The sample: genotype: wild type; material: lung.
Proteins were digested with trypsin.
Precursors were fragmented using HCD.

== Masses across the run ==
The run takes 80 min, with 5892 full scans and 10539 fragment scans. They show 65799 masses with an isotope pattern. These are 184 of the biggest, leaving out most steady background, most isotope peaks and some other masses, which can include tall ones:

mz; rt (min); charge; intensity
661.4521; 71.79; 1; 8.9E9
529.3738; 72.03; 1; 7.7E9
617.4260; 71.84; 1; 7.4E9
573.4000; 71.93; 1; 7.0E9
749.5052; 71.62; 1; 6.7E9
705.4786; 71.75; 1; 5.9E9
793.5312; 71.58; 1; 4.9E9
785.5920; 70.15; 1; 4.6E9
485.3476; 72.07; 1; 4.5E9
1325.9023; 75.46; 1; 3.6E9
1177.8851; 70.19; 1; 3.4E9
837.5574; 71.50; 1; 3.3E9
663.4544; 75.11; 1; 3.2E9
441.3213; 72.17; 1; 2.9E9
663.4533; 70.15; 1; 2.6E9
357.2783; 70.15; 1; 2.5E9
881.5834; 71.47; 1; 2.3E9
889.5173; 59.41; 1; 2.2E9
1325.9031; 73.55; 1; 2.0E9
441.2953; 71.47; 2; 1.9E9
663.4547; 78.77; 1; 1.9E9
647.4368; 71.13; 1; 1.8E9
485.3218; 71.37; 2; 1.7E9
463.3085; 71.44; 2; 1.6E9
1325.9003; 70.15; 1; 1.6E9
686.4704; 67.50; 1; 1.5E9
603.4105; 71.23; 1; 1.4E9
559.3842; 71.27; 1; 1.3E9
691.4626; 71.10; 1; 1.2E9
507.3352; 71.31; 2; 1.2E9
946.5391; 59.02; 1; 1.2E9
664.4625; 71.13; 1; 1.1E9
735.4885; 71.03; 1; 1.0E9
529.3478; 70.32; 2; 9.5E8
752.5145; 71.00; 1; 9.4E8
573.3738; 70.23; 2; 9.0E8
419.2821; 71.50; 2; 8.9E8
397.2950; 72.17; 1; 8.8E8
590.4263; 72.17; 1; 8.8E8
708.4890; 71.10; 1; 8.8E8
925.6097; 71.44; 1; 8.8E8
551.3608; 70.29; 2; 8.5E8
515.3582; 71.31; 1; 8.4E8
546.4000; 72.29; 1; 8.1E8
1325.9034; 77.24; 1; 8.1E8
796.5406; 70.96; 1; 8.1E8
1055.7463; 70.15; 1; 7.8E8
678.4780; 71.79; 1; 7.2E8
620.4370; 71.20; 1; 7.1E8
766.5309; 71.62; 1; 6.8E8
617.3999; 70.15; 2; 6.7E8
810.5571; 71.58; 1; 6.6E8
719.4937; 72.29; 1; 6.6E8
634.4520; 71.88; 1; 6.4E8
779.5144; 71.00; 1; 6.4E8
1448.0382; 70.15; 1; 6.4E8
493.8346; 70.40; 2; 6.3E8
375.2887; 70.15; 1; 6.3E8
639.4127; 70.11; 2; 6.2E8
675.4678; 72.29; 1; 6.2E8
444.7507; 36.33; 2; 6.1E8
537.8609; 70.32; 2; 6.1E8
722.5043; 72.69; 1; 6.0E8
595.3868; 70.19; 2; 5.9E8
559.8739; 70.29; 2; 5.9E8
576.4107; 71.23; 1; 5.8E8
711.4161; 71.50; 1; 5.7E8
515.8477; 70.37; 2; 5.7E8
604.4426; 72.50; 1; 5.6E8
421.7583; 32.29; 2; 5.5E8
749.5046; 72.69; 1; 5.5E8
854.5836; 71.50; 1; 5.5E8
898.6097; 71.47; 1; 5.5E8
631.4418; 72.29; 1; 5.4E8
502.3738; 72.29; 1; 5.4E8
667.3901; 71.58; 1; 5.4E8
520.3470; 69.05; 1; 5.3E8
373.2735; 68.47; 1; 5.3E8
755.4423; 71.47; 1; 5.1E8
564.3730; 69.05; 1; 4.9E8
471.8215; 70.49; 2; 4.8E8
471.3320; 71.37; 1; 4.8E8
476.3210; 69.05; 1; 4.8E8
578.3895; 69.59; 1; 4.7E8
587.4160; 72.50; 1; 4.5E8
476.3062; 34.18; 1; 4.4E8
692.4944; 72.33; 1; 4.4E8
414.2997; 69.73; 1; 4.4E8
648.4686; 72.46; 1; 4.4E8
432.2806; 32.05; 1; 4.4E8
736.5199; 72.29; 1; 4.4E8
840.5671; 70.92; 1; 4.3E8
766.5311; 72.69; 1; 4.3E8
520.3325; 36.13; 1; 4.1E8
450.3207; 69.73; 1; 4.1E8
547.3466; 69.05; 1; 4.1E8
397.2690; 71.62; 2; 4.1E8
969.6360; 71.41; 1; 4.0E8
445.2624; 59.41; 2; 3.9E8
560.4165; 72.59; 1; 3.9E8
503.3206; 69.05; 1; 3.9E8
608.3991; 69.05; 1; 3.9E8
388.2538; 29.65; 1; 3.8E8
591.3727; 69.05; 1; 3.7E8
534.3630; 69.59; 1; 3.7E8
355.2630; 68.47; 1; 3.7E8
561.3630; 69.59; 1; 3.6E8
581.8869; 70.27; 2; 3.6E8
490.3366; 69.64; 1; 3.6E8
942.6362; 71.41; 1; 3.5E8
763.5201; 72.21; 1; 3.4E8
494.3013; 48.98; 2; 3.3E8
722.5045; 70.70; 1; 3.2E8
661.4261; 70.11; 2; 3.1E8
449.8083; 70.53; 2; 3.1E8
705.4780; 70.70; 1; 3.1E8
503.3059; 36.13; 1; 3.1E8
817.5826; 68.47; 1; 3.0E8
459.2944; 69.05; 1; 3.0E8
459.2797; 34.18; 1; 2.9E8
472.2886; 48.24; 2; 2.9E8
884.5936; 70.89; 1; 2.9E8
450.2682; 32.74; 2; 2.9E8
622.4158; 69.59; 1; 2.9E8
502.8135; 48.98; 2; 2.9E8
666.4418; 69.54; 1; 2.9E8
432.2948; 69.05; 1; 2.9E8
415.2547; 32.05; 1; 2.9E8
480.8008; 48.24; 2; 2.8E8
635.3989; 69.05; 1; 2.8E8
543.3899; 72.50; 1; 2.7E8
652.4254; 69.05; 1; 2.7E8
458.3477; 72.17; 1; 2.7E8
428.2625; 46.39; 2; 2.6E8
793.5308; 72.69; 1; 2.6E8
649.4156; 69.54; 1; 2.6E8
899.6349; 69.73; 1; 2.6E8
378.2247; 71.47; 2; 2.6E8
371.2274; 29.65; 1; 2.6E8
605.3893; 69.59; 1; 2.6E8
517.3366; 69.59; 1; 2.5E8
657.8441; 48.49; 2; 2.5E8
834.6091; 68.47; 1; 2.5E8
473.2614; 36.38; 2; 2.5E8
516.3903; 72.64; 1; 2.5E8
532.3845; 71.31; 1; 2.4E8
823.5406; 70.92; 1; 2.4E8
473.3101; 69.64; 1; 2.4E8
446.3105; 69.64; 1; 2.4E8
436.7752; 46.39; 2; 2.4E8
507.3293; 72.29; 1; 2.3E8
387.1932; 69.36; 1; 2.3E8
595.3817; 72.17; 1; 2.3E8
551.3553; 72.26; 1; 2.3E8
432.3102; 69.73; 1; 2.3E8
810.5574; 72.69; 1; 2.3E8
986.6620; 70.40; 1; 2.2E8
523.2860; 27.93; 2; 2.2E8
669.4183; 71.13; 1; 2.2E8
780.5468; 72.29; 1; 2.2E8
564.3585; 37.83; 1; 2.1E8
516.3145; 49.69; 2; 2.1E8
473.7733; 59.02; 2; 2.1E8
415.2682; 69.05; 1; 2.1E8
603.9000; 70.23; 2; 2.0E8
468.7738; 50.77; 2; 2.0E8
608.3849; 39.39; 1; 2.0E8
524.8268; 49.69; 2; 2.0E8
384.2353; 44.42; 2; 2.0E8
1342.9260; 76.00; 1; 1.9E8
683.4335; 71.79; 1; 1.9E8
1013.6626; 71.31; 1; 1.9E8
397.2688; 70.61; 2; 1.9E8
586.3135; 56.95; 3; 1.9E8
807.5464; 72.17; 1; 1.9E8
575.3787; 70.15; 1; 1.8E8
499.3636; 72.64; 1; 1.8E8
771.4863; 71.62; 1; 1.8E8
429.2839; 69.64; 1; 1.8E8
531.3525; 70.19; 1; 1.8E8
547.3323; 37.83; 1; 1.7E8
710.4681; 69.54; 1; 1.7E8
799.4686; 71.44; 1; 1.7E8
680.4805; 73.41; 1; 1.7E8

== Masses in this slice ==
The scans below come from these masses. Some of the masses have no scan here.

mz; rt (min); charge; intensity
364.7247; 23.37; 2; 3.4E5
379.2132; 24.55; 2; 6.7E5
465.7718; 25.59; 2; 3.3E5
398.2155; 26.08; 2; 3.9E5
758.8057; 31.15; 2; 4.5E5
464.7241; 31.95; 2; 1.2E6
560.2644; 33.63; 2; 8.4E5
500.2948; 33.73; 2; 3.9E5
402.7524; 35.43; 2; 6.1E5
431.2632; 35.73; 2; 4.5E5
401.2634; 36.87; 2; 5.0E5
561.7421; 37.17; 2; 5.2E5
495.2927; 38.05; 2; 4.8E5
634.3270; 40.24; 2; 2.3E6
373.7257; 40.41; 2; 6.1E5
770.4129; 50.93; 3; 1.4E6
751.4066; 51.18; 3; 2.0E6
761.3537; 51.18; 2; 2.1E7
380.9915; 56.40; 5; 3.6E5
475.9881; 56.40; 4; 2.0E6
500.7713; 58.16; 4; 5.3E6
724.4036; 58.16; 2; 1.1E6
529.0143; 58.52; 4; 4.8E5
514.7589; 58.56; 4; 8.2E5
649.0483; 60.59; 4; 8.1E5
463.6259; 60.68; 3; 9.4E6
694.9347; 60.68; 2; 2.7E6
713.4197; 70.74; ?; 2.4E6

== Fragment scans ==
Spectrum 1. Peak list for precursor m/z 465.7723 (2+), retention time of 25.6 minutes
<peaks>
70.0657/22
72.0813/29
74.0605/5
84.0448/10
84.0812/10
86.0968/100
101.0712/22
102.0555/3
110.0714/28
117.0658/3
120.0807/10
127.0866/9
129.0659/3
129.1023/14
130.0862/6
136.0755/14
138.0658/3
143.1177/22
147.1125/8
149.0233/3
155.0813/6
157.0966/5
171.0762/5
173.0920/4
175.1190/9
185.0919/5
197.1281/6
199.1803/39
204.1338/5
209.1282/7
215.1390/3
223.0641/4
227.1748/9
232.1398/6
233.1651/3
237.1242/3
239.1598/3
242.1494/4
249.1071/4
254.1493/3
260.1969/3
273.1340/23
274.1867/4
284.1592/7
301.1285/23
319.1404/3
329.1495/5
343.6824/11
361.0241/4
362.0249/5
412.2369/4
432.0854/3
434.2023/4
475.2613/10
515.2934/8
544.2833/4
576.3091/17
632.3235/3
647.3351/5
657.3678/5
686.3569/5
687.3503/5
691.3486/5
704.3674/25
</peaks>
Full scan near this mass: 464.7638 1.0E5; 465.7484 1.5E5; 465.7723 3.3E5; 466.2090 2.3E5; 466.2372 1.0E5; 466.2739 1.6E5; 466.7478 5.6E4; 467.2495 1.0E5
Candidate sequences:
1. LIQTGSVGR (0.99)
Peak labels: [(175.1190, "y1"), (232.1398, "y2"), (475.2613, "y5"), (576.3091, "y6"), (704.3674, "y7"), (227.1748, "b2"), (686.3569, "y7-H2O"), (343.6824, "y7-H2O²⁺"), (199.1803, "a2"), (129.1023, "internal VG-CO"), (157.0966, "internal VG"), (242.1494, "internal IQ"), (72.0813, "imm(V)"), (74.0605, "imm(T)"), (84.0448, "imm(Q-NH3)"), (86.0968, "imm(L/I)"), (101.0712, "imm(Q)")]

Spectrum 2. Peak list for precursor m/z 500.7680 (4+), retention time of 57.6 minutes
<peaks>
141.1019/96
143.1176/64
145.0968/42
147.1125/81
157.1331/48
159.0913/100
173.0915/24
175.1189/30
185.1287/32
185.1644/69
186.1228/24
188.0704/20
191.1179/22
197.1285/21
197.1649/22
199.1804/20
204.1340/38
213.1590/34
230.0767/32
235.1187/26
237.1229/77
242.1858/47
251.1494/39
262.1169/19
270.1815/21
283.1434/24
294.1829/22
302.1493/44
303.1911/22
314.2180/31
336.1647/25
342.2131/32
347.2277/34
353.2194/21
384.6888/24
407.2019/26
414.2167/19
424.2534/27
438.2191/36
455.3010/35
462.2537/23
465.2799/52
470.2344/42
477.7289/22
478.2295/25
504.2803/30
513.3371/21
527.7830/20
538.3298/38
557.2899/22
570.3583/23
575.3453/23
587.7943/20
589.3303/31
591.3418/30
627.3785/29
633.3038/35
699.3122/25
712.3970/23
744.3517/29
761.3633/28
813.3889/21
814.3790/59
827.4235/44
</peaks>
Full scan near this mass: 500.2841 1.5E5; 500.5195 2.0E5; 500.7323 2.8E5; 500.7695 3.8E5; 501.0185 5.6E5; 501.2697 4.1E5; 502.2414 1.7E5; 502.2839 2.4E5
Candidate sequences:
1. [Carbamidomethyl]-KVITAFNDDLNHLDSLK (0.35)
Peak labels: [(147.1125, "y1"), (347.2277, "y3"), (462.2537, "y4"), (575.3453, "y5"), (712.3970, "y6"), (527.7830, "y9²⁺"), (186.1228, "b1"), (570.3583, "b5"), (827.4235, "b14²⁺"), (242.1858, "y2-H2O"), (633.3038, "y11-H2O²⁺")]

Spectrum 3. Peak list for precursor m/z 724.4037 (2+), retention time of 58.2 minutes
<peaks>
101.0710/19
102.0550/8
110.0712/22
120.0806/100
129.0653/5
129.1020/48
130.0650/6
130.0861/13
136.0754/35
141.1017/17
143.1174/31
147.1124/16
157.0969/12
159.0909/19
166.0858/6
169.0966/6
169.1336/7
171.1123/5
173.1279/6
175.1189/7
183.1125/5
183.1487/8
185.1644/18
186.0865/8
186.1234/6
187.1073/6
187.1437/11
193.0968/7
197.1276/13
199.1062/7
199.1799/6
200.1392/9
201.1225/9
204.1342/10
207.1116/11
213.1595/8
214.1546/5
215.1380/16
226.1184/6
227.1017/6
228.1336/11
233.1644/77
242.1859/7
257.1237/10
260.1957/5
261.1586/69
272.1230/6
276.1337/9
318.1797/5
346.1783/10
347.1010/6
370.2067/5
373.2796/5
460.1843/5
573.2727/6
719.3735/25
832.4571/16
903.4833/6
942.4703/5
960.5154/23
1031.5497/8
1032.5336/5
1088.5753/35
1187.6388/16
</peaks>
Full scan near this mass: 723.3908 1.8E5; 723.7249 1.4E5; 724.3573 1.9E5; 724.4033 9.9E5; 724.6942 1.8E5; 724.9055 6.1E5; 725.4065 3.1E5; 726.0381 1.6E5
Candidate sequences:
1. FLVGAGAIGC[Carbamidomethyl]ELLK (0.99)
Peak labels: [(147.1124, "y1"), (260.1957, "y2"), (373.2796, "y3"), (719.3735, "y6"), (832.4571, "y7"), (960.5154, "y9"), (1031.5497, "y10"), (1088.5753, "y11"), (1187.6388, "y12"), (261.1586, "b2"), (129.1020, "y1-H2O"), (130.0861, "y1-NH3"), (242.1859, "y2-H2O"), (233.1644, "a2"), (101.0710, "internal GA-CO"), (129.0653, "internal GA"), (143.1174, "internal IG-CO"), (157.0969, "internal VG"), (171.1123, "internal IG"), (185.1644, "internal LV-CO"), (186.0865, "internal GAG"), (213.1595, "internal LV"), (228.1336, "internal VGA"), (257.1237, "internal GAGA"), (347.1010, "internal GC[Carbamidomethyl]E"), (460.1843, "internal IGC[Carbamidomethyl]E"), (102.0550, "imm(E)"), (120.0806, "imm(F)")]

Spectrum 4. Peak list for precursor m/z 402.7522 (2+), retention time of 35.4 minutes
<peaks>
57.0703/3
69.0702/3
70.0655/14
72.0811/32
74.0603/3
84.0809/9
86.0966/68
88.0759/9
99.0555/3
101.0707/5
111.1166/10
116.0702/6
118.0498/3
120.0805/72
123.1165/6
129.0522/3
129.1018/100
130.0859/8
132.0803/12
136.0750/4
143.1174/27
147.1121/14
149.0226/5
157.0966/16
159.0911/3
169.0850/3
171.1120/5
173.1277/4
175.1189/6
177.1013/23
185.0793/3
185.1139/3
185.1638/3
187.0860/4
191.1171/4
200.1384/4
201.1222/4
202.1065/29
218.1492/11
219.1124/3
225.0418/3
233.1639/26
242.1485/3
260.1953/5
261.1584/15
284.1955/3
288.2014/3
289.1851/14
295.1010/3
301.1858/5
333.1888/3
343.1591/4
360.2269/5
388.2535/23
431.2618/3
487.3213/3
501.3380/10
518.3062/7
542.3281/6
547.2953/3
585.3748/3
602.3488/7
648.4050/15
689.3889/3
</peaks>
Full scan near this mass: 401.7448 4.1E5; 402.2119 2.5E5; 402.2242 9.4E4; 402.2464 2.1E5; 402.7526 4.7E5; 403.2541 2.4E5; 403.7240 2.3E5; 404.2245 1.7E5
Candidate sequences:
1. GVFIVAAK (0.99)
Peak labels: [(147.1121, "y1"), (218.1492, "y2"), (289.1851, "y3"), (388.2535, "y4"), (501.3380, "y5"), (648.4050, "y6"), (157.0966, "b2"), (130.0859, "y1-NH3"), (200.1384, "y2-H2O"), (201.1222, "y2-NH3"), (129.1018, "a2"), (143.1174, "internal VA-CO"), (171.1120, "internal VA"), (233.1639, "internal FI-CO"), (242.1485, "internal VAA"), (261.1584, "internal FI"), (284.1955, "internal IVA"), (360.2269, "internal VFI"), (431.2618, "internal FIVA"), (72.0811, "imm(V)"), (84.0809, "imm(K-NH3)"), (86.0966, "imm(L/I)"), (120.0805, "imm(F)")]

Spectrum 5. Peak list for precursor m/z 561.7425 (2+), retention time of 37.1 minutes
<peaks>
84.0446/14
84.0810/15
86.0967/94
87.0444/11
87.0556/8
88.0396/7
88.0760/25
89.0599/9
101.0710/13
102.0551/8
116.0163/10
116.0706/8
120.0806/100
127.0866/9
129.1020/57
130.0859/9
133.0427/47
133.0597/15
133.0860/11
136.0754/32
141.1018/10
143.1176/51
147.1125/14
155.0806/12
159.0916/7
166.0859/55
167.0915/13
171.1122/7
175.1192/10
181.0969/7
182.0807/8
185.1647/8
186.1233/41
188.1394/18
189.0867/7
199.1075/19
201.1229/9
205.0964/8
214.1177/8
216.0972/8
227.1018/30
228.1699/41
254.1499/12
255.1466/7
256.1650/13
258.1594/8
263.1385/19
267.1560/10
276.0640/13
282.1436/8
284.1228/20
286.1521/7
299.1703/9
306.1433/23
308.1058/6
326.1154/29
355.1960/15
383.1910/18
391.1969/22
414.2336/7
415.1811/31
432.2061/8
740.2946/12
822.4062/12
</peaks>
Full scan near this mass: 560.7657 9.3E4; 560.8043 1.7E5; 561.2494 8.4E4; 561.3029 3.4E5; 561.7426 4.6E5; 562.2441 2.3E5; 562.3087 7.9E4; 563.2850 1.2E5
Candidate sequences:
1. VGPEPTTDC[Carbamidomethyl]F (0.65)
Peak labels: [(166.0859, "y1"), (326.1154, "y2"), (740.2946, "y6"), (254.1499, "b3"), (383.1910, "b4"), (308.1058, "y2-H2O"), (129.1020, "a2"), (355.1960, "a4"), (284.1228, "internal GPE"), (415.1811, "internal PTTD"), (84.0446, "imm(E-H2O)"), (88.0396, "imm(D)"), (102.0551, "imm(E)"), (120.0806, "imm(F)"), (133.0427, "imm(C(cam))"), (167.0915, "y1+i")]

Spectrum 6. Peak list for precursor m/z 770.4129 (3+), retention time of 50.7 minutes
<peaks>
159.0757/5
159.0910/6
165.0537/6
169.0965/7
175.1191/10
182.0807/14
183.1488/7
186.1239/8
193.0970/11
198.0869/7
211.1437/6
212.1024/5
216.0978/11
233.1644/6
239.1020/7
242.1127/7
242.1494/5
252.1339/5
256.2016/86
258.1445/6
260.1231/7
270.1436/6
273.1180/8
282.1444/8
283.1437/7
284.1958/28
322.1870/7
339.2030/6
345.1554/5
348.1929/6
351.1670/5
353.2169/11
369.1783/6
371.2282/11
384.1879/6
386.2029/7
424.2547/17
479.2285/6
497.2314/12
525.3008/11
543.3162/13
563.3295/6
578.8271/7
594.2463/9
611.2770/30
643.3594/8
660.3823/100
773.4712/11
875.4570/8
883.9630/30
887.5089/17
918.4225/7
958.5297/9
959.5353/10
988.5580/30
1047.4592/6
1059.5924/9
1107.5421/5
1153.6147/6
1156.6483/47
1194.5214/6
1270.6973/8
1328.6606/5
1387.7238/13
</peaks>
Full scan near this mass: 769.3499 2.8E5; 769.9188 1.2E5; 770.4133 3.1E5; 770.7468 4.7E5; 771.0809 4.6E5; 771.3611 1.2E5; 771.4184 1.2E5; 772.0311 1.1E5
Candidate sequences:
1. [Carbamidomethyl]-LLSATPPSSQNPATNIPLQFR (0.70)
Peak labels: [(175.1191, "y1"), (322.1870, "y2"), (563.3295, "y4"), (660.3823, "y5"), (773.4712, "y6"), (887.5089, "y7"), (988.5580, "y8"), (1059.5924, "y9"), (1156.6483, "y10"), (578.8271, "y10²⁺"), (1270.6973, "y11"), (883.9630, "y16²⁺"), (284.1958, "b2"), (371.2282, "b3"), (543.3162, "b5"), (643.3594, "y5-NH3"), (875.4570, "y16-NH3²⁺"), (353.2169, "b3-H2O"), (424.2547, "b4-H2O"), (525.3008, "b5-H2O"), (256.2016, "a2"), (159.0757, "internal SA"), (169.0965, "internal PA"), (183.1488, "internal IP-CO"), (198.0869, "internal SQ-H2O"), (211.1437, "internal IP"), (212.1024, "internal NP"), (216.0978, "internal SQ"), (242.1127, "internal SAT-H2O"), (242.1494, "internal LQ"), (252.1339, "internal ATP-H2O"), (260.1231, "internal SAT"), (270.1436, "internal ATP"), (282.1444, "internal PPS"), (339.2030, "internal PLQ"), (369.1783, "internal PPSS"), (384.1879, "internal NPAT"), (497.2314, "internal PPSSQ"), (611.2770, "internal PPSSQN")]

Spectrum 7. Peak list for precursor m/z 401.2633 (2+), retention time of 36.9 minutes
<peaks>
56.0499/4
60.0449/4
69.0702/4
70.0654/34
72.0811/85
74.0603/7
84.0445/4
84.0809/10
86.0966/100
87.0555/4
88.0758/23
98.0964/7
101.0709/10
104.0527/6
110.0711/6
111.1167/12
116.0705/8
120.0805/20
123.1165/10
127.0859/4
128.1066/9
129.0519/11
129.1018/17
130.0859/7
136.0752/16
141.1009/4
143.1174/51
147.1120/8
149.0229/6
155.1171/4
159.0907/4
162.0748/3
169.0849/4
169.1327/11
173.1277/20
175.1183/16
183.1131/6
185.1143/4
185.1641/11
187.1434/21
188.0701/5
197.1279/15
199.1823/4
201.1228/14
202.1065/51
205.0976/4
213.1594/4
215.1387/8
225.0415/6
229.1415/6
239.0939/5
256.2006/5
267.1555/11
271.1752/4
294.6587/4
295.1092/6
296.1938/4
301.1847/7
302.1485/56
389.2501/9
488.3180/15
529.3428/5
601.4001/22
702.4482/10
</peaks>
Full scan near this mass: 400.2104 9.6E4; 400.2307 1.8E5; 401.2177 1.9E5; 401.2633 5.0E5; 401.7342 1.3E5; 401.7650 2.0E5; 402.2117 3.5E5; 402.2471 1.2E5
Candidate sequences:
1. VTLVTLR (0.80)
Peak labels: [(175.1183, "y1"), (389.2501, "y3"), (488.3180, "y4"), (601.4001, "y5"), (702.4482, "y6"), (201.1228, "b2"), (271.1752, "y2-NH3"), (183.1131, "b2-H2O"), (296.1938, "b3-H2O"), (173.1277, "a2"), (72.0811, "imm(V)"), (74.0603, "imm(T)"), (86.0966, "imm(L/I)")]

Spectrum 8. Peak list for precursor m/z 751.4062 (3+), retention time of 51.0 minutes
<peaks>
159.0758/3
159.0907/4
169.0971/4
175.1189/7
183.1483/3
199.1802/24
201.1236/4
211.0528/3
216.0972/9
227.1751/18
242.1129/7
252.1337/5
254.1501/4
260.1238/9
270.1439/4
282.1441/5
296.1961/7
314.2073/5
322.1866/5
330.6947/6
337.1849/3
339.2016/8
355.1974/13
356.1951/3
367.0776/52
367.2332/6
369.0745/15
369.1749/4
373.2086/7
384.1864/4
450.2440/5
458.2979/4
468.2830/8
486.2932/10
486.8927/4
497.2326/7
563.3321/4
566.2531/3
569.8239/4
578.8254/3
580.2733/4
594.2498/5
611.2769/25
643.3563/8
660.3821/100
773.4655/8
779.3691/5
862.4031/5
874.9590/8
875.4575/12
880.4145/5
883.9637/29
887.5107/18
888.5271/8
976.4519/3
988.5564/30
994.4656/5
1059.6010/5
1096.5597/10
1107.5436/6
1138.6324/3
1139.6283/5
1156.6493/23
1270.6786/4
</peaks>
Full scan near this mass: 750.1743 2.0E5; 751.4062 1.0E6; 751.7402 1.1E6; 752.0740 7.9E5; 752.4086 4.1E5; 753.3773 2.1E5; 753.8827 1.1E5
Candidate sequences:
1. LLSATPPSSQNPATNIPLQFR (0.99)
Peak labels: [(175.1189, "y1"), (322.1866, "y2"), (450.2440, "y3"), (563.3321, "y4"), (660.3821, "y5"), (330.6947, "y5²⁺"), (773.4655, "y6"), (887.5107, "y7"), (988.5564, "y8"), (1059.6010, "y9"), (1156.6493, "y10"), (578.8254, "y10²⁺"), (1270.6786, "y11"), (883.9637, "y16²⁺"), (227.1751, "b2"), (314.2073, "b3"), (486.2932, "b5"), (1096.5597, "b11"), (643.3563, "y5-NH3"), (1138.6324, "y10-H2O"), (1139.6283, "y10-NH3"), (569.8239, "y10-H2O²⁺"), (874.9590, "y16-H2O²⁺"), (875.4575, "y16-NH3²⁺"), (296.1961, "b3-H2O"), (367.2332, "b4-H2O"), (468.2830, "b5-H2O"), (199.1802, "a2"), (458.2979, "a5"), (159.0758, "internal SA"), (169.0971, "internal PA"), (201.1236, "internal LS"), (216.0972, "internal SQ"), (242.1129, "internal SAT-H2O"), (252.1337, "internal ATP-H2O"), (260.1238, "internal SAT"), (270.1439, "internal ATP"), (282.1441, "internal PPS"), (339.2016, "internal PLQ"), (369.1749, "internal PPSS"), (373.2086, "internal LSAT"), (384.1864, "internal NPAT"), (497.2326, "internal PPSSQ"), (611.2769, "internal PPSSQN")]

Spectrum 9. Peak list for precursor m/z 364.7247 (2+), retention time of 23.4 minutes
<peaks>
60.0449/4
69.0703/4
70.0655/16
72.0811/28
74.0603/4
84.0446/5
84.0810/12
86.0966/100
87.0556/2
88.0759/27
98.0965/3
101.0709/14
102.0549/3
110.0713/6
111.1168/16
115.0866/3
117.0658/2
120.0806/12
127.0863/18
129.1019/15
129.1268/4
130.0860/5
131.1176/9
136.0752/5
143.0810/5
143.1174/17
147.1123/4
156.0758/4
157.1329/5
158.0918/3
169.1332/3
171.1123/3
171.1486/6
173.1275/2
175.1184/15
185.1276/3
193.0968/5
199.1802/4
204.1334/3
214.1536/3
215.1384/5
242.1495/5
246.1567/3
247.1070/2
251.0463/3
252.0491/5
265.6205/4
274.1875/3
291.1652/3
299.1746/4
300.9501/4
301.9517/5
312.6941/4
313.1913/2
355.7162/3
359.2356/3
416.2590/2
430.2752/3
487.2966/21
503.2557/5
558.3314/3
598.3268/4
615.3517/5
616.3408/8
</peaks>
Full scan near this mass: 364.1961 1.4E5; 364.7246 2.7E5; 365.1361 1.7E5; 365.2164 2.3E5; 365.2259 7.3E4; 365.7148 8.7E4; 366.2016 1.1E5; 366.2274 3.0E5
Candidate sequences:
1. IGQAIAR (0.90)
Peak labels: [(175.1184, "y1"), (246.1567, "y2"), (359.2356, "y3"), (430.2752, "y4"), (558.3314, "y5"), (615.3517, "y6"), (171.1123, "b2"), (299.1746, "b3"), (158.0918, "y1-NH3"), (598.3268, "y6-NH3"), (143.1174, "a2"), (355.7162, "parent-H2O²⁺"), (84.0446, "imm(Q-NH3)"), (86.0966, "imm(L/I)"), (101.0709, "imm(Q)")]

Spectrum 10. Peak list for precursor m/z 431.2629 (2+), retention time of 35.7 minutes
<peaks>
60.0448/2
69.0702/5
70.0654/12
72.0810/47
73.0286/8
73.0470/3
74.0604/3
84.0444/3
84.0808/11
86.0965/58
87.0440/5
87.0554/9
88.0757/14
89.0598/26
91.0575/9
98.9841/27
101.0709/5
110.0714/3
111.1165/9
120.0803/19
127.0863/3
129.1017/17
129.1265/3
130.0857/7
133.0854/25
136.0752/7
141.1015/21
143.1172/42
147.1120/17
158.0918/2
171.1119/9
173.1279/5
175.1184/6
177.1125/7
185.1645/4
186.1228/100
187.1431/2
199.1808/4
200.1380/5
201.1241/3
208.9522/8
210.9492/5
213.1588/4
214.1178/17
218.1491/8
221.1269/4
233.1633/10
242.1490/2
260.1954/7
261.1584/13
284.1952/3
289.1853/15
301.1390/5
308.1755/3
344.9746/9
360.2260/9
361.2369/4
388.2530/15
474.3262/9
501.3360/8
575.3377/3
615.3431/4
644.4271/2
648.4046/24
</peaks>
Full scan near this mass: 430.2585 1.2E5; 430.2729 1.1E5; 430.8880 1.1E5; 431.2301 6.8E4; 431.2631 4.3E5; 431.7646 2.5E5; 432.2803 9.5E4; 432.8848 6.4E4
Against scan 4, this peptide measures about 57.02 Da heavier. Recurring here: that scan's y1, y2, y3, y4, y5 and y6. Shifted by that mass: scan 4's b2 to 214.1178.
Candidate sequences:
1. [Carbamidomethyl]-GVFIVAAK (0.70)
Peak labels: [(147.1120, "y1"), (218.1491, "y2"), (289.1853, "y3"), (388.2530, "y4"), (501.3360, "y5"), (648.4046, "y6"), (214.1178, "b2"), (129.1017, "y1-H2O"), (130.0857, "y1-NH3"), (200.1380, "y2-H2O"), (201.1241, "y2-NH3"), (87.0554, "a1"), (186.1228, "a2"), (143.1172, "internal VA-CO"), (171.1119, "internal VA"), (185.1645, "internal IV-CO"), (213.1588, "internal IV"), (233.1633, "internal FI-CO"), (242.1490, "internal VAA"), (261.1584, "internal FI"), (284.1952, "internal IVA"), (360.2260, "internal VFI"), (72.0810, "imm(V)"), (84.0808, "imm(K-NH3)"), (86.0965, "imm(L/I)"), (120.0803, "imm(F)")]

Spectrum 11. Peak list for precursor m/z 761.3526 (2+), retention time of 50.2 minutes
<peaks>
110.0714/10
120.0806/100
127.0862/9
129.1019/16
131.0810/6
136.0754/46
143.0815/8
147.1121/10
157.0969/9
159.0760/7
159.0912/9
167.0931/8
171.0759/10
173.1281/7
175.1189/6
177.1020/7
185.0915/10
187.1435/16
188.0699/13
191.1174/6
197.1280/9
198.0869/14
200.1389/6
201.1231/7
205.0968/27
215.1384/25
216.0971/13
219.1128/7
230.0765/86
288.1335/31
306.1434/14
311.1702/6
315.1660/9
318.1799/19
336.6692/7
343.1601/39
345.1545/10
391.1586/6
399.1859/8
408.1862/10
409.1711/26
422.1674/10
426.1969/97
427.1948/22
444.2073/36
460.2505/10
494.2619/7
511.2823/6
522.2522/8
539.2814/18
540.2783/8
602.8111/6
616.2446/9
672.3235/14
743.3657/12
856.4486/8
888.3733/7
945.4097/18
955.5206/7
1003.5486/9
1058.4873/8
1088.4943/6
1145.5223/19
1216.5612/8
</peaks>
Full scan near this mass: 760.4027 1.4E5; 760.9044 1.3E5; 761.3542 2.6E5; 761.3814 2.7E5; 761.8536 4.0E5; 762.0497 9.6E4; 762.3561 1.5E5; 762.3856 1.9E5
Candidate sequences:
1. GTFASLSELH[Carbamidomethyl]C[Carbamidomethyl]DK (0.65)
2. GTFASLSE[Carbamidomethyl]LHC[Carbamidomethyl]DK (0.10)
The fragments leave the site open.
Peak labels for the leading candidate: [(147.1121, "y1"), (422.1674, "y3"), (616.2446, "y4"), (945.4097, "y7"), (1058.4873, "y8"), (1145.5223, "y9"), (1216.5612, "y10"), (159.0760, "b2"), (306.1434, "b3"), (129.1019, "y1-H2O"), (288.1335, "b3-H2O"), (131.0810, "a2"), (110.0714, "imm(H)"), (120.0806, "imm(F)")]

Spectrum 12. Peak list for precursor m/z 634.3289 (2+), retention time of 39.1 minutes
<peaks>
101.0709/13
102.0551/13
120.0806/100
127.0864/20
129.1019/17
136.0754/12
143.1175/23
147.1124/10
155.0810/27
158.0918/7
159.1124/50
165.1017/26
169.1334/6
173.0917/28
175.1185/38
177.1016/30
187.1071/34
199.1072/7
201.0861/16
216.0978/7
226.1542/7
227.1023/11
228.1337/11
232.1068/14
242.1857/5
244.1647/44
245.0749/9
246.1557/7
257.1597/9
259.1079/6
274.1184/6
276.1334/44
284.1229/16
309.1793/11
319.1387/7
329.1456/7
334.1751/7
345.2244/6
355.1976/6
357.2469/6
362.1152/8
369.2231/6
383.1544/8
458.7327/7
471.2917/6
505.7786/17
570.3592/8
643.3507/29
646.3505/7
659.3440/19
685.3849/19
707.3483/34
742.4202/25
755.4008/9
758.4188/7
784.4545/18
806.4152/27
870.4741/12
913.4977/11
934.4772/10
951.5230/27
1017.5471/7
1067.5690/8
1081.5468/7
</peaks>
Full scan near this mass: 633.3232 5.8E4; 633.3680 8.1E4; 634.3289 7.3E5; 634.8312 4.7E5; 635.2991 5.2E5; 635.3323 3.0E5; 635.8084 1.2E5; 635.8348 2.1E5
Candidate sequences:
1. AEGPEVDVNLPK (0.90)
Peak labels: [(147.1124, "y1"), (244.1647, "y2"), (357.2469, "y3"), (471.2917, "y4"), (570.3592, "y5"), (685.3849, "y6"), (784.4545, "y7"), (913.4977, "y8"), (505.7786, "y9²⁺"), (1067.5690, "y10"), (201.0861, "b2"), (129.1019, "y1-H2O"), (226.1542, "y2-H2O"), (173.0917, "a2"), (102.0551, "imm(E)")]

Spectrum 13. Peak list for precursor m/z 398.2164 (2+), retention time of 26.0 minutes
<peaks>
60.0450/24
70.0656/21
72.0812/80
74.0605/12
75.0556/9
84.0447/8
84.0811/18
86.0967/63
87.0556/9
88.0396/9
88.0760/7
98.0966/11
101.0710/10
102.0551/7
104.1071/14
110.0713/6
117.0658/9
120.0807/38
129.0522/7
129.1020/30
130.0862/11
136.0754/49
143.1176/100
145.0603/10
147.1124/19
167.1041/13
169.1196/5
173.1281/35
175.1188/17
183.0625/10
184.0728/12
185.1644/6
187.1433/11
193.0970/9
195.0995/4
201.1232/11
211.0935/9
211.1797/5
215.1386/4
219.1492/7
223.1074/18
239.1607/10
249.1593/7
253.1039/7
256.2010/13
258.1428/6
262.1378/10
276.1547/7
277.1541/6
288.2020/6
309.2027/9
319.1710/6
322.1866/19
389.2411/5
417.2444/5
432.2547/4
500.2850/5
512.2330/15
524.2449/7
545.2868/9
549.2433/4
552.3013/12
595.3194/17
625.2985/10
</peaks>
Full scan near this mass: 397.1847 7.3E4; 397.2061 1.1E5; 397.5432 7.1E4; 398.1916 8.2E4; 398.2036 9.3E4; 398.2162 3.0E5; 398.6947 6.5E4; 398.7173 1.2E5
Candidate sequences:
1. SGVYLEK (0.80)
Peak labels: [(147.1124, "y1"), (276.1547, "y2"), (389.2411, "y3"), (552.3013, "y4"), (145.0603, "b2"), (129.1020, "y1-H2O"), (130.0862, "y1-NH3"), (258.1428, "y2-H2O"), (60.0450, "a1"), (117.0658, "a2"), (72.0812, "imm(V)"), (84.0447, "imm(E-H2O)"), (84.0811, "imm(K-NH3)"), (86.0967, "imm(L/I)"), (102.0551, "imm(E)"), (136.0754, "imm(Y)")]

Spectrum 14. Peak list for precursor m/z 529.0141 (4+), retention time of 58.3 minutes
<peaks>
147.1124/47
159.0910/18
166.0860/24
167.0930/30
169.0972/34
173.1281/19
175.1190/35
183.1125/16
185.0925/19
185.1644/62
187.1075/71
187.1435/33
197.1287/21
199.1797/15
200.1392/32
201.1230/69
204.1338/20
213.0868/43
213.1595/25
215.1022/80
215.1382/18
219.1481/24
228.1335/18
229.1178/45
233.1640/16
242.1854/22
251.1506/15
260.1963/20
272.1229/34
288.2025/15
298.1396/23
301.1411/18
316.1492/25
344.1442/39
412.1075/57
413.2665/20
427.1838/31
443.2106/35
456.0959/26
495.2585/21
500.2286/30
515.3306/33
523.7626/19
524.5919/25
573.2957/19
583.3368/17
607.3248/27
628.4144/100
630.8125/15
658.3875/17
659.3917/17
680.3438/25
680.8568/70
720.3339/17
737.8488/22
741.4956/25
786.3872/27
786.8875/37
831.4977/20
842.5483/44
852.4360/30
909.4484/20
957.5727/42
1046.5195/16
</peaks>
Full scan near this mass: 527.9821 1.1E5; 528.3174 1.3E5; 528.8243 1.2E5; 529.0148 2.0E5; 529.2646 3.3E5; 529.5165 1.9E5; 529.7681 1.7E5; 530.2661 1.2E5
Candidate sequences:
1. VDIDVPDVDVH[Carbamidomethyl]GPDWHLK (0.40)
2. VDIDVPDVDVHGPD[Carbamidomethyl]WHLK (0.25)
3. VDIDVPDVDVHGPDWH[Carbamidomethyl]LK (0.10)
The fragments leave the site open.
Peak labels for the leading candidate: [(147.1124, "y1"), (260.1963, "y2"), (583.3368, "y4"), (852.4360, "y7"), (1046.5195, "y8"), (523.7626, "y8²⁺"), (573.2957, "y9²⁺"), (630.8125, "y10²⁺"), (680.3438, "y11²⁺"), (737.8488, "y12²⁺"), (786.3872, "y13²⁺"), (524.5919, "y13³⁺"), (215.1022, "b2"), (443.2106, "b4"), (242.1854, "y2-H2O"), (187.1075, "a2"), (344.1442, "internal DID"), (427.1838, "internal DVPD"), (720.3339, "internal PDVDVH[Carbamidomethyl]"), (159.0910, "imm(W)"), (786.8875, "y13²⁺+i")]

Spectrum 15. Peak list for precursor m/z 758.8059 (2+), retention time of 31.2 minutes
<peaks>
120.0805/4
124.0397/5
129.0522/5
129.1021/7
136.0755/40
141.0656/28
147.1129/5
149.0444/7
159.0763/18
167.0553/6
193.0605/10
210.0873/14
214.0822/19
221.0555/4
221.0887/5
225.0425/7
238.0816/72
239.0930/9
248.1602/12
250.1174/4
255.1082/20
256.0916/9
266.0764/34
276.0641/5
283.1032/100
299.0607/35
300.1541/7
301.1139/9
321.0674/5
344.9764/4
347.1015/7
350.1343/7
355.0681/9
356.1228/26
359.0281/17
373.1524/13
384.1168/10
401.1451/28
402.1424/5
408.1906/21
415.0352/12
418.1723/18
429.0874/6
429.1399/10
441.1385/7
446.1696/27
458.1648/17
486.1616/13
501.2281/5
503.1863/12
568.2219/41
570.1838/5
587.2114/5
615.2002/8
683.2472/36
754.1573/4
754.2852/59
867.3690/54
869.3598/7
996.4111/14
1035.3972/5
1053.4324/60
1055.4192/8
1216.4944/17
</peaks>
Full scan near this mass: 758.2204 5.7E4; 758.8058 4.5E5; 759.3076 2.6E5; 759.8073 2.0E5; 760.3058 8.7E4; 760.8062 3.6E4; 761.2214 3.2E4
Candidate sequences:
1. E[Carbamidomethyl]NYGELADC[Carbamidomethyl]C[Carbamidomethyl]TK (0.25)
2. [Carbamidomethyl]-ENYGELADC[Carbamidomethyl]C[Carbamidomethyl]TK (0.25)
The fragments leave the site open.
Peak labels for the leading candidate: [(147.1129, "y1"), (248.1602, "y2"), (408.1906, "y3"), (568.2219, "y4"), (683.2472, "y5"), (754.2852, "y6"), (867.3690, "y7"), (996.4111, "y8"), (1053.4324, "y9"), (1216.4944, "y10"), (301.1139, "b2"), (129.1021, "y1-H2O"), (283.1032, "b2-H2O"), (446.1696, "b3-H2O"), (503.1863, "b4-H2O"), (159.0763, "a1"), (276.0641, "internal DC[Carbamidomethyl]"), (300.1541, "internal GEL"), (321.0674, "internal C[Carbamidomethyl]C[Carbamidomethyl]"), (347.1015, "internal ADC[Carbamidomethyl]"), (350.1343, "internal YGE"), (136.0755, "imm(Y)")]

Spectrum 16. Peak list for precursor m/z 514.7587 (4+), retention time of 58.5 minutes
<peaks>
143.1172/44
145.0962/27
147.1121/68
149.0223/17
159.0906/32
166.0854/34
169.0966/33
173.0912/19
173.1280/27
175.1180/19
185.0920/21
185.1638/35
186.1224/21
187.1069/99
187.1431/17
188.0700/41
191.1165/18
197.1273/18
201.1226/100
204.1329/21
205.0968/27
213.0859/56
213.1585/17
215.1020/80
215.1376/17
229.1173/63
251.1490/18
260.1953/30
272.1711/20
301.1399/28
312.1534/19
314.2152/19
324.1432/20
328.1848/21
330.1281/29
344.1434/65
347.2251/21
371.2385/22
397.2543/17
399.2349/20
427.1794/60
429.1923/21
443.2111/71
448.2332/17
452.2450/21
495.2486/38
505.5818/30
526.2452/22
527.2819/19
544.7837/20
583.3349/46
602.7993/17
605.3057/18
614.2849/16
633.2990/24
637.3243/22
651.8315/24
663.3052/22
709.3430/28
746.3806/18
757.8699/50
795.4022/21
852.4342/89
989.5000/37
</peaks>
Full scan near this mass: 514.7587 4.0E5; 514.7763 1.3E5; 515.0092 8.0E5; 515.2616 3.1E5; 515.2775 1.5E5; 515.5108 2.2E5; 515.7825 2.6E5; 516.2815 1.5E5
Candidate sequences:
1. VDIDVPDVDVHGPDWHLK (0.99)
Peak labels: [(147.1121, "y1"), (260.1953, "y2"), (397.2543, "y3"), (583.3349, "y4"), (852.4342, "y7"), (989.5000, "y8"), (495.2486, "y8²⁺"), (544.7837, "y9²⁺"), (651.8315, "y11²⁺"), (709.3430, "y12²⁺"), (757.8699, "y13²⁺"), (505.5818, "y13³⁺"), (215.1020, "b2"), (328.1848, "b3"), (443.2111, "b4"), (602.7993, "b11²⁺"), (187.1069, "a2"), (312.1534, "internal DVP"), (330.1281, "internal DVD"), (344.1434, "internal DID"), (427.1794, "internal DVPD"), (526.2452, "internal PDVDV"), (663.3052, "internal PDVDVH"), (159.0906, "imm(W)")]

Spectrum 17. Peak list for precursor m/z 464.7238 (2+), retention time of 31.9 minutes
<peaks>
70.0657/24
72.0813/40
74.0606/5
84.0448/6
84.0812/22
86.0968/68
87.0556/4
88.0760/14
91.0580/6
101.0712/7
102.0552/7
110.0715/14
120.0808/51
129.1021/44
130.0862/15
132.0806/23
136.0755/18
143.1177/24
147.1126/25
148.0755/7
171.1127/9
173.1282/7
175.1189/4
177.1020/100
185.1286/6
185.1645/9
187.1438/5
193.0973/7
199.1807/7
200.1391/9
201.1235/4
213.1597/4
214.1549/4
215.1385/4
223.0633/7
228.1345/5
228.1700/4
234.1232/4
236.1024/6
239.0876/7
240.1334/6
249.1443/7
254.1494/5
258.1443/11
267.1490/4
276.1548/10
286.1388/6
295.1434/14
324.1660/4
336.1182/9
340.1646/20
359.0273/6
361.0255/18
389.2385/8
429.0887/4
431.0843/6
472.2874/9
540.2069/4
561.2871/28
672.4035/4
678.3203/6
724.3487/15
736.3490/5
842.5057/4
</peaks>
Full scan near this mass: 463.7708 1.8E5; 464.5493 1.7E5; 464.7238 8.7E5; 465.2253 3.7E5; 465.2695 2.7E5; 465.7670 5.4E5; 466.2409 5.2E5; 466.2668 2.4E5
Candidate sequences:
1. [Carbamidomethyl]-FYGDLEK (0.70)
Peak labels: [(147.1126, "y1"), (276.1548, "y2"), (389.2385, "y3"), (561.2871, "y5"), (724.3487, "y6"), (540.2069, "b4"), (129.1021, "y1-H2O"), (130.0862, "y1-NH3"), (258.1443, "y2-H2O"), (177.1020, "a1"), (340.1646, "a2"), (286.1388, "internal GDL"), (336.1182, "internal YGD"), (84.0448, "imm(E-H2O)"), (84.0812, "imm(K-NH3)"), (86.0968, "imm(L/I)"), (102.0552, "imm(E)"), (120.0808, "imm(F)"), (136.0755, "imm(Y)")]

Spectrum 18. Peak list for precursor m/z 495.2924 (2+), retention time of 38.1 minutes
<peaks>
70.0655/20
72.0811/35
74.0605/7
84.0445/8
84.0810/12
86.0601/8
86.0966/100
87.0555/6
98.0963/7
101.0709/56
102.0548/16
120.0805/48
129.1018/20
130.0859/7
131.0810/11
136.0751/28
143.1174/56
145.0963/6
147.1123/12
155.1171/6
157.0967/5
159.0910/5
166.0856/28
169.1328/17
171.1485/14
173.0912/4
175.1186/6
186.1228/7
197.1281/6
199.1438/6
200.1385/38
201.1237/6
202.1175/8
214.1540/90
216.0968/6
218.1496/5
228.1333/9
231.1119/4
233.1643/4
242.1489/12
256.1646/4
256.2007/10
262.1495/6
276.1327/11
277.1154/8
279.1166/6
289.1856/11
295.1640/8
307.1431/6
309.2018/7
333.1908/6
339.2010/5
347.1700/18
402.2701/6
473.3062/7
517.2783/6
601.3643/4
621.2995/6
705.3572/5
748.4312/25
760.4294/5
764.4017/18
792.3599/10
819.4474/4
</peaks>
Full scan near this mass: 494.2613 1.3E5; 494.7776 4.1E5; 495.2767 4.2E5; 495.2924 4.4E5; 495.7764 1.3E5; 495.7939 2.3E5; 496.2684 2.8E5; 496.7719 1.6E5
Candidate sequences:
1. [Carbamidomethyl]-AIFQAIAAK (0.70)
Peak labels: [(147.1123, "y1"), (218.1496, "y2"), (289.1856, "y3"), (402.2701, "y4"), (473.3062, "y5"), (601.3643, "y6"), (748.4312, "y7"), (242.1489, "b2"), (517.2783, "b4"), (129.1018, "y1-H2O"), (130.0859, "y1-NH3"), (200.1385, "y2-H2O"), (201.1237, "y2-NH3"), (101.0709, "a1"), (214.1540, "a2"), (256.1646, "internal AIA"), (276.1327, "internal FQ"), (347.1700, "internal FQA"), (84.0445, "imm(Q-NH3)"), (84.0810, "imm(K-NH3)"), (86.0966, "imm(L/I)"), (120.0805, "imm(F)")]

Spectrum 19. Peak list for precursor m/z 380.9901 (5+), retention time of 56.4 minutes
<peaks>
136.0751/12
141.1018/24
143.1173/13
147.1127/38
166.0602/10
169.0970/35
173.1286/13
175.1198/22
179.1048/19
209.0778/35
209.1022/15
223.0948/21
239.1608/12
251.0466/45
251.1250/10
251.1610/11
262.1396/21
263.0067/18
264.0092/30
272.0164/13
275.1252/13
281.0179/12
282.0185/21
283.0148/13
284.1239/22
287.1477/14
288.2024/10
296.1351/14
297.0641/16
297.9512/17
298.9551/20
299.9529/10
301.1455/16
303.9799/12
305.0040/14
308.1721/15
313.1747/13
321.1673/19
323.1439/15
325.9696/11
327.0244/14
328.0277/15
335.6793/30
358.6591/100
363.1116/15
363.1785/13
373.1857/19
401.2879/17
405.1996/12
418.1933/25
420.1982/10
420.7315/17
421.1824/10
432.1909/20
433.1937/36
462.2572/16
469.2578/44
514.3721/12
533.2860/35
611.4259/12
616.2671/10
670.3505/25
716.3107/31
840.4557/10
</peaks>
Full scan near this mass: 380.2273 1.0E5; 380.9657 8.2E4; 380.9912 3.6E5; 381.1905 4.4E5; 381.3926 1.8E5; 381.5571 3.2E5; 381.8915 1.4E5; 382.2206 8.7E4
Candidate sequences:
1. ASHHPADFTPAVHASLDK (0.99)
Peak labels: [(147.1127, "y1"), (262.1396, "y2"), (462.2572, "y4"), (670.3505, "y6"), (335.6793, "y6²⁺"), (840.4557, "y8"), (420.7315, "y8²⁺"), (469.2578, "y9²⁺"), (313.1747, "y9³⁺"), (296.1351, "b3"), (433.1937, "b4"), (301.1455, "b6²⁺"), (716.3107, "b7"), (358.6591, "b7²⁺"), (432.1909, "b8²⁺"), (405.1996, "a4"), (284.1239, "internal PAD"), (308.1721, "internal AVH"), (421.1824, "internal HPAD")]

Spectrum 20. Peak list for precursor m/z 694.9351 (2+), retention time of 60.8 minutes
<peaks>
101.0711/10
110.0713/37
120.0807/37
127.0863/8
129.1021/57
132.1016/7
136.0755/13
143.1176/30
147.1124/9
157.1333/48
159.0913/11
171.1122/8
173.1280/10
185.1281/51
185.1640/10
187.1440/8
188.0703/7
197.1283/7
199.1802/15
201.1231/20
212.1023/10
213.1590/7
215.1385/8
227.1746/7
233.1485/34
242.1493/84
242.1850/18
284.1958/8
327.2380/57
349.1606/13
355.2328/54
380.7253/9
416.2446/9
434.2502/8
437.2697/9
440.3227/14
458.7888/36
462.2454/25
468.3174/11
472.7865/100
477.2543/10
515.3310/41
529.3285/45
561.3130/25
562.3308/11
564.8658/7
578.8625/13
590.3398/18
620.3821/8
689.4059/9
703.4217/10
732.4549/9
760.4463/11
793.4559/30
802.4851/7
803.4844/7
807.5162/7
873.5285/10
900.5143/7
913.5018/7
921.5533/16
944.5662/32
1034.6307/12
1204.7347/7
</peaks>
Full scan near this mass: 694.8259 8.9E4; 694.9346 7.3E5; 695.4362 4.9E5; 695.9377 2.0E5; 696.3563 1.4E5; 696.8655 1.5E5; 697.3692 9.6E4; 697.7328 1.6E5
Candidate sequences:
1. LAGLLKPGGHLVTL (0.99)
Peak labels: [(132.1016, "y1"), (233.1485, "y2"), (793.4559, "y8"), (921.5533, "y9"), (1034.6307, "y10"), (1204.7347, "y12"), (185.1281, "b2"), (242.1493, "b3"), (355.2328, "b4"), (468.3174, "b5"), (944.5662, "b10"), (472.7865, "b10²⁺"), (529.3285, "b11²⁺"), (578.8625, "b12²⁺"), (215.1385, "y2-H2O"), (620.3821, "b13-H2O²⁺"), (157.1333, "a2"), (327.2380, "a4"), (440.3227, "a5"), (143.1176, "internal GL-CO"), (171.1122, "internal GL"), (173.1280, "internal VT-CO"), (185.1640, "internal LV-CO"), (199.1802, "internal LL-CO"), (201.1231, "internal VT"), (212.1023, "internal PGG"), (213.1590, "internal LV"), (227.1746, "internal LL"), (242.1850, "internal LK"), (284.1958, "internal GLL"), (349.1606, "internal PGGH"), (462.2454, "internal PGGHL"), (561.3130, "internal PGGHLV"), (110.0713, "imm(H)")]

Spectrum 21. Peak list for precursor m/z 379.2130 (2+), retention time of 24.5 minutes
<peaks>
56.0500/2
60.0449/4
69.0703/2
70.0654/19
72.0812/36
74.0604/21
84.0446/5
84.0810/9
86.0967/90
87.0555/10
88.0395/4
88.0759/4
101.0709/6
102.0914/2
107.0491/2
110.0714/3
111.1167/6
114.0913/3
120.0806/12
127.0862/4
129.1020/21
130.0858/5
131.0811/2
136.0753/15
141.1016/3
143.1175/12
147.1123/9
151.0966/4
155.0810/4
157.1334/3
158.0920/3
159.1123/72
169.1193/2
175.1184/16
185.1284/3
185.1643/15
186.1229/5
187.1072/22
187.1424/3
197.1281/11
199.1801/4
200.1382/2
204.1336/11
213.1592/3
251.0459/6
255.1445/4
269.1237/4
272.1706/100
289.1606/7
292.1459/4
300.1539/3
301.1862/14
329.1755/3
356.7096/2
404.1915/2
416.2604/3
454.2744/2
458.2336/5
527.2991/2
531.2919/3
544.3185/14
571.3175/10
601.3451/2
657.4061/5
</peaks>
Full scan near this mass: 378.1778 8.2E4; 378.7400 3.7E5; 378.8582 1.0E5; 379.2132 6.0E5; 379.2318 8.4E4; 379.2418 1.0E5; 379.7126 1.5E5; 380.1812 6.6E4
Candidate sequences:
1. SVIADPR (0.90)
Peak labels: [(175.1184, "y1"), (272.1706, "y2"), (458.2336, "y4"), (571.3175, "y5"), (187.1072, "b2"), (158.0920, "y1-NH3"), (255.1445, "y2-NH3"), (60.0449, "a1"), (159.1123, "a2"), (157.1334, "internal IA-CO"), (185.1284, "internal IA"), (185.1643, "internal VI-CO"), (213.1592, "internal VI"), (300.1539, "internal IAD"), (70.0654, "imm(P)"), (72.0812, "imm(V)"), (86.0967, "imm(L/I)"), (88.0395, "imm(D)")]

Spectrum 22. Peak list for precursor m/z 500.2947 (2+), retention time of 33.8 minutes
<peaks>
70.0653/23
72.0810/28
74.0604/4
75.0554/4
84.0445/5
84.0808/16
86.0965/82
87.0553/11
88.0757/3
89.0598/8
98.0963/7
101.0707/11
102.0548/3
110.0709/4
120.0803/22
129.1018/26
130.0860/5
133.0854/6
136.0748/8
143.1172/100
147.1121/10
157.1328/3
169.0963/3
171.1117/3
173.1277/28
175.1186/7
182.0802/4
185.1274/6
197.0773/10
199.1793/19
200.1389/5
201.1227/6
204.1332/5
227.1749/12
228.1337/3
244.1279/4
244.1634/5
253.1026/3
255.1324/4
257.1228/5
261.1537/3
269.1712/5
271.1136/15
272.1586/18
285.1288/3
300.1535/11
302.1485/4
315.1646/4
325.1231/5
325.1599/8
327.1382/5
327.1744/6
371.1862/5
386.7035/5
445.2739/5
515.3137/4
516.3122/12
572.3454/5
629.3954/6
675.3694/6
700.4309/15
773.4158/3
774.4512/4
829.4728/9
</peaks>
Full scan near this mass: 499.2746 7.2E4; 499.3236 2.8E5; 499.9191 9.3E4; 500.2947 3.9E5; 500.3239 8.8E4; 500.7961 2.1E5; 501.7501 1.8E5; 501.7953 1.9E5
Candidate sequences:
1. [Carbamidomethyl]-LEAIAGQLK (0.75)
Peak labels: [(147.1121, "y1"), (445.2739, "y4"), (516.3122, "y5"), (629.3954, "y6"), (700.4309, "y7"), (829.4728, "y8"), (171.1117, "b1"), (300.1535, "b2"), (371.1862, "b3"), (129.1018, "y1-H2O"), (130.0860, "y1-NH3"), (143.1172, "a1"), (272.1586, "a2"), (157.1328, "internal AI-CO"), (185.1274, "internal AI"), (257.1228, "internal AGQ"), (84.0445, "imm(E-H2O)"), (84.0808, "imm(K-NH3)"), (86.0965, "imm(L/I)"), (101.0707, "imm(Q)"), (102.0548, "imm(E)")]

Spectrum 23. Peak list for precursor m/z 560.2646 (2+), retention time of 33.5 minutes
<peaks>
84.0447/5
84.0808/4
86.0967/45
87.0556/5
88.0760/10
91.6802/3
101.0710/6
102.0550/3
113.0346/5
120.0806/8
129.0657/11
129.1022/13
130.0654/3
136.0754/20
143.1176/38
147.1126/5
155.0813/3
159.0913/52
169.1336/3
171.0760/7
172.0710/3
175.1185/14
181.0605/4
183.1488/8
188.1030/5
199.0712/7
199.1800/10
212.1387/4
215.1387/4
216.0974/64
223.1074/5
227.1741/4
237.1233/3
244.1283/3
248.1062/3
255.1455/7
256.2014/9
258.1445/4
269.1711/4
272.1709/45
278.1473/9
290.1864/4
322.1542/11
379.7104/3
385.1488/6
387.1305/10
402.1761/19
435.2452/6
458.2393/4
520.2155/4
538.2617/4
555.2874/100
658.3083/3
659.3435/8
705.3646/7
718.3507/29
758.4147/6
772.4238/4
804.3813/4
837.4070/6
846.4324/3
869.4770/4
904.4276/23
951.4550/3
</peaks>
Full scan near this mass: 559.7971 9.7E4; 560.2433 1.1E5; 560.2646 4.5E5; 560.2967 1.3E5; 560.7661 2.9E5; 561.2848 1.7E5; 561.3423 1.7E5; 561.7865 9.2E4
Candidate sequences:
1. TNWYPGEPR (0.99)
Peak labels: [(175.1185, "y1"), (272.1709, "y2"), (458.2393, "y4"), (555.2874, "y5"), (278.1473, "y5²⁺"), (718.3507, "y6"), (904.4276, "y7"), (216.0974, "b2"), (402.1761, "b3"), (255.1455, "y2-NH3"), (538.2617, "y5-NH3"), (199.0712, "b2-NH3"), (385.1488, "b3-NH3"), (188.1030, "a2"), (155.0813, "internal PG"), (84.0447, "imm(E-H2O)"), (87.0556, "imm(N)"), (102.0550, "imm(E)"), (136.0754, "imm(Y)"), (159.0913, "imm(W)")]

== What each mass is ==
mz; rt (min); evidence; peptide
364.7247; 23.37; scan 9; IGQAIAR
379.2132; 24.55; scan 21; SVIADPR
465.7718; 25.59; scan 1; LIQTGSVGR
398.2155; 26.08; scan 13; SGVYLEK (uncertain)
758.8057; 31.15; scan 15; E[Carbamidomethyl]NYGELADC[Carbamidomethyl]C[Carbamidomethyl]TK (only a guess)
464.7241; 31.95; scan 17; [Carbamidomethyl]-FYGDLEK (uncertain)
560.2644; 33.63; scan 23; TNWYPGEPR
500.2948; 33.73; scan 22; [Carbamidomethyl]-LEAIAGQLK (uncertain)
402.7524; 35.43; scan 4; GVFIVAAK
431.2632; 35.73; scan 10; [Carbamidomethyl]-GVFIVAAK (uncertain)
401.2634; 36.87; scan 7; VTLVTLR (uncertain)
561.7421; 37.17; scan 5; VGPEPTTDC[Carbamidomethyl]F (uncertain)
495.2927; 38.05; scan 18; [Carbamidomethyl]-AIFQAIAAK (uncertain)
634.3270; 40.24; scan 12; AEGPEVDVNLPK
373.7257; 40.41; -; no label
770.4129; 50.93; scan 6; [Carbamidomethyl]-LLSATPPSSQNPATNIPLQFR (uncertain)
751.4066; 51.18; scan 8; LLSATPPSSQNPATNIPLQFR
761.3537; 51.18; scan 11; GTFASLSELH[Carbamidomethyl]C[Carbamidomethyl]DK (uncertain)
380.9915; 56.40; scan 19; ASHHPADFTPAVHASLDK
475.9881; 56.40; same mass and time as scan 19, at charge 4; ASHHPADFTPAVHASLDK
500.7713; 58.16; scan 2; [Carbamidomethyl]-KVITAFNDDLNHLDSLK (only a guess)
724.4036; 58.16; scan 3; FLVGAGAIGC[Carbamidomethyl]ELLK
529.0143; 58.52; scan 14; VDIDVPDVDVH[Carbamidomethyl]GPDWHLK (only a guess)
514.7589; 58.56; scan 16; VDIDVPDVDVHGPDWHLK
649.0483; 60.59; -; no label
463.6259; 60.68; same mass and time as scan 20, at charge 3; LAGLLKPGGHLVTL
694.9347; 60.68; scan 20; LAGLLKPGGHLVTL
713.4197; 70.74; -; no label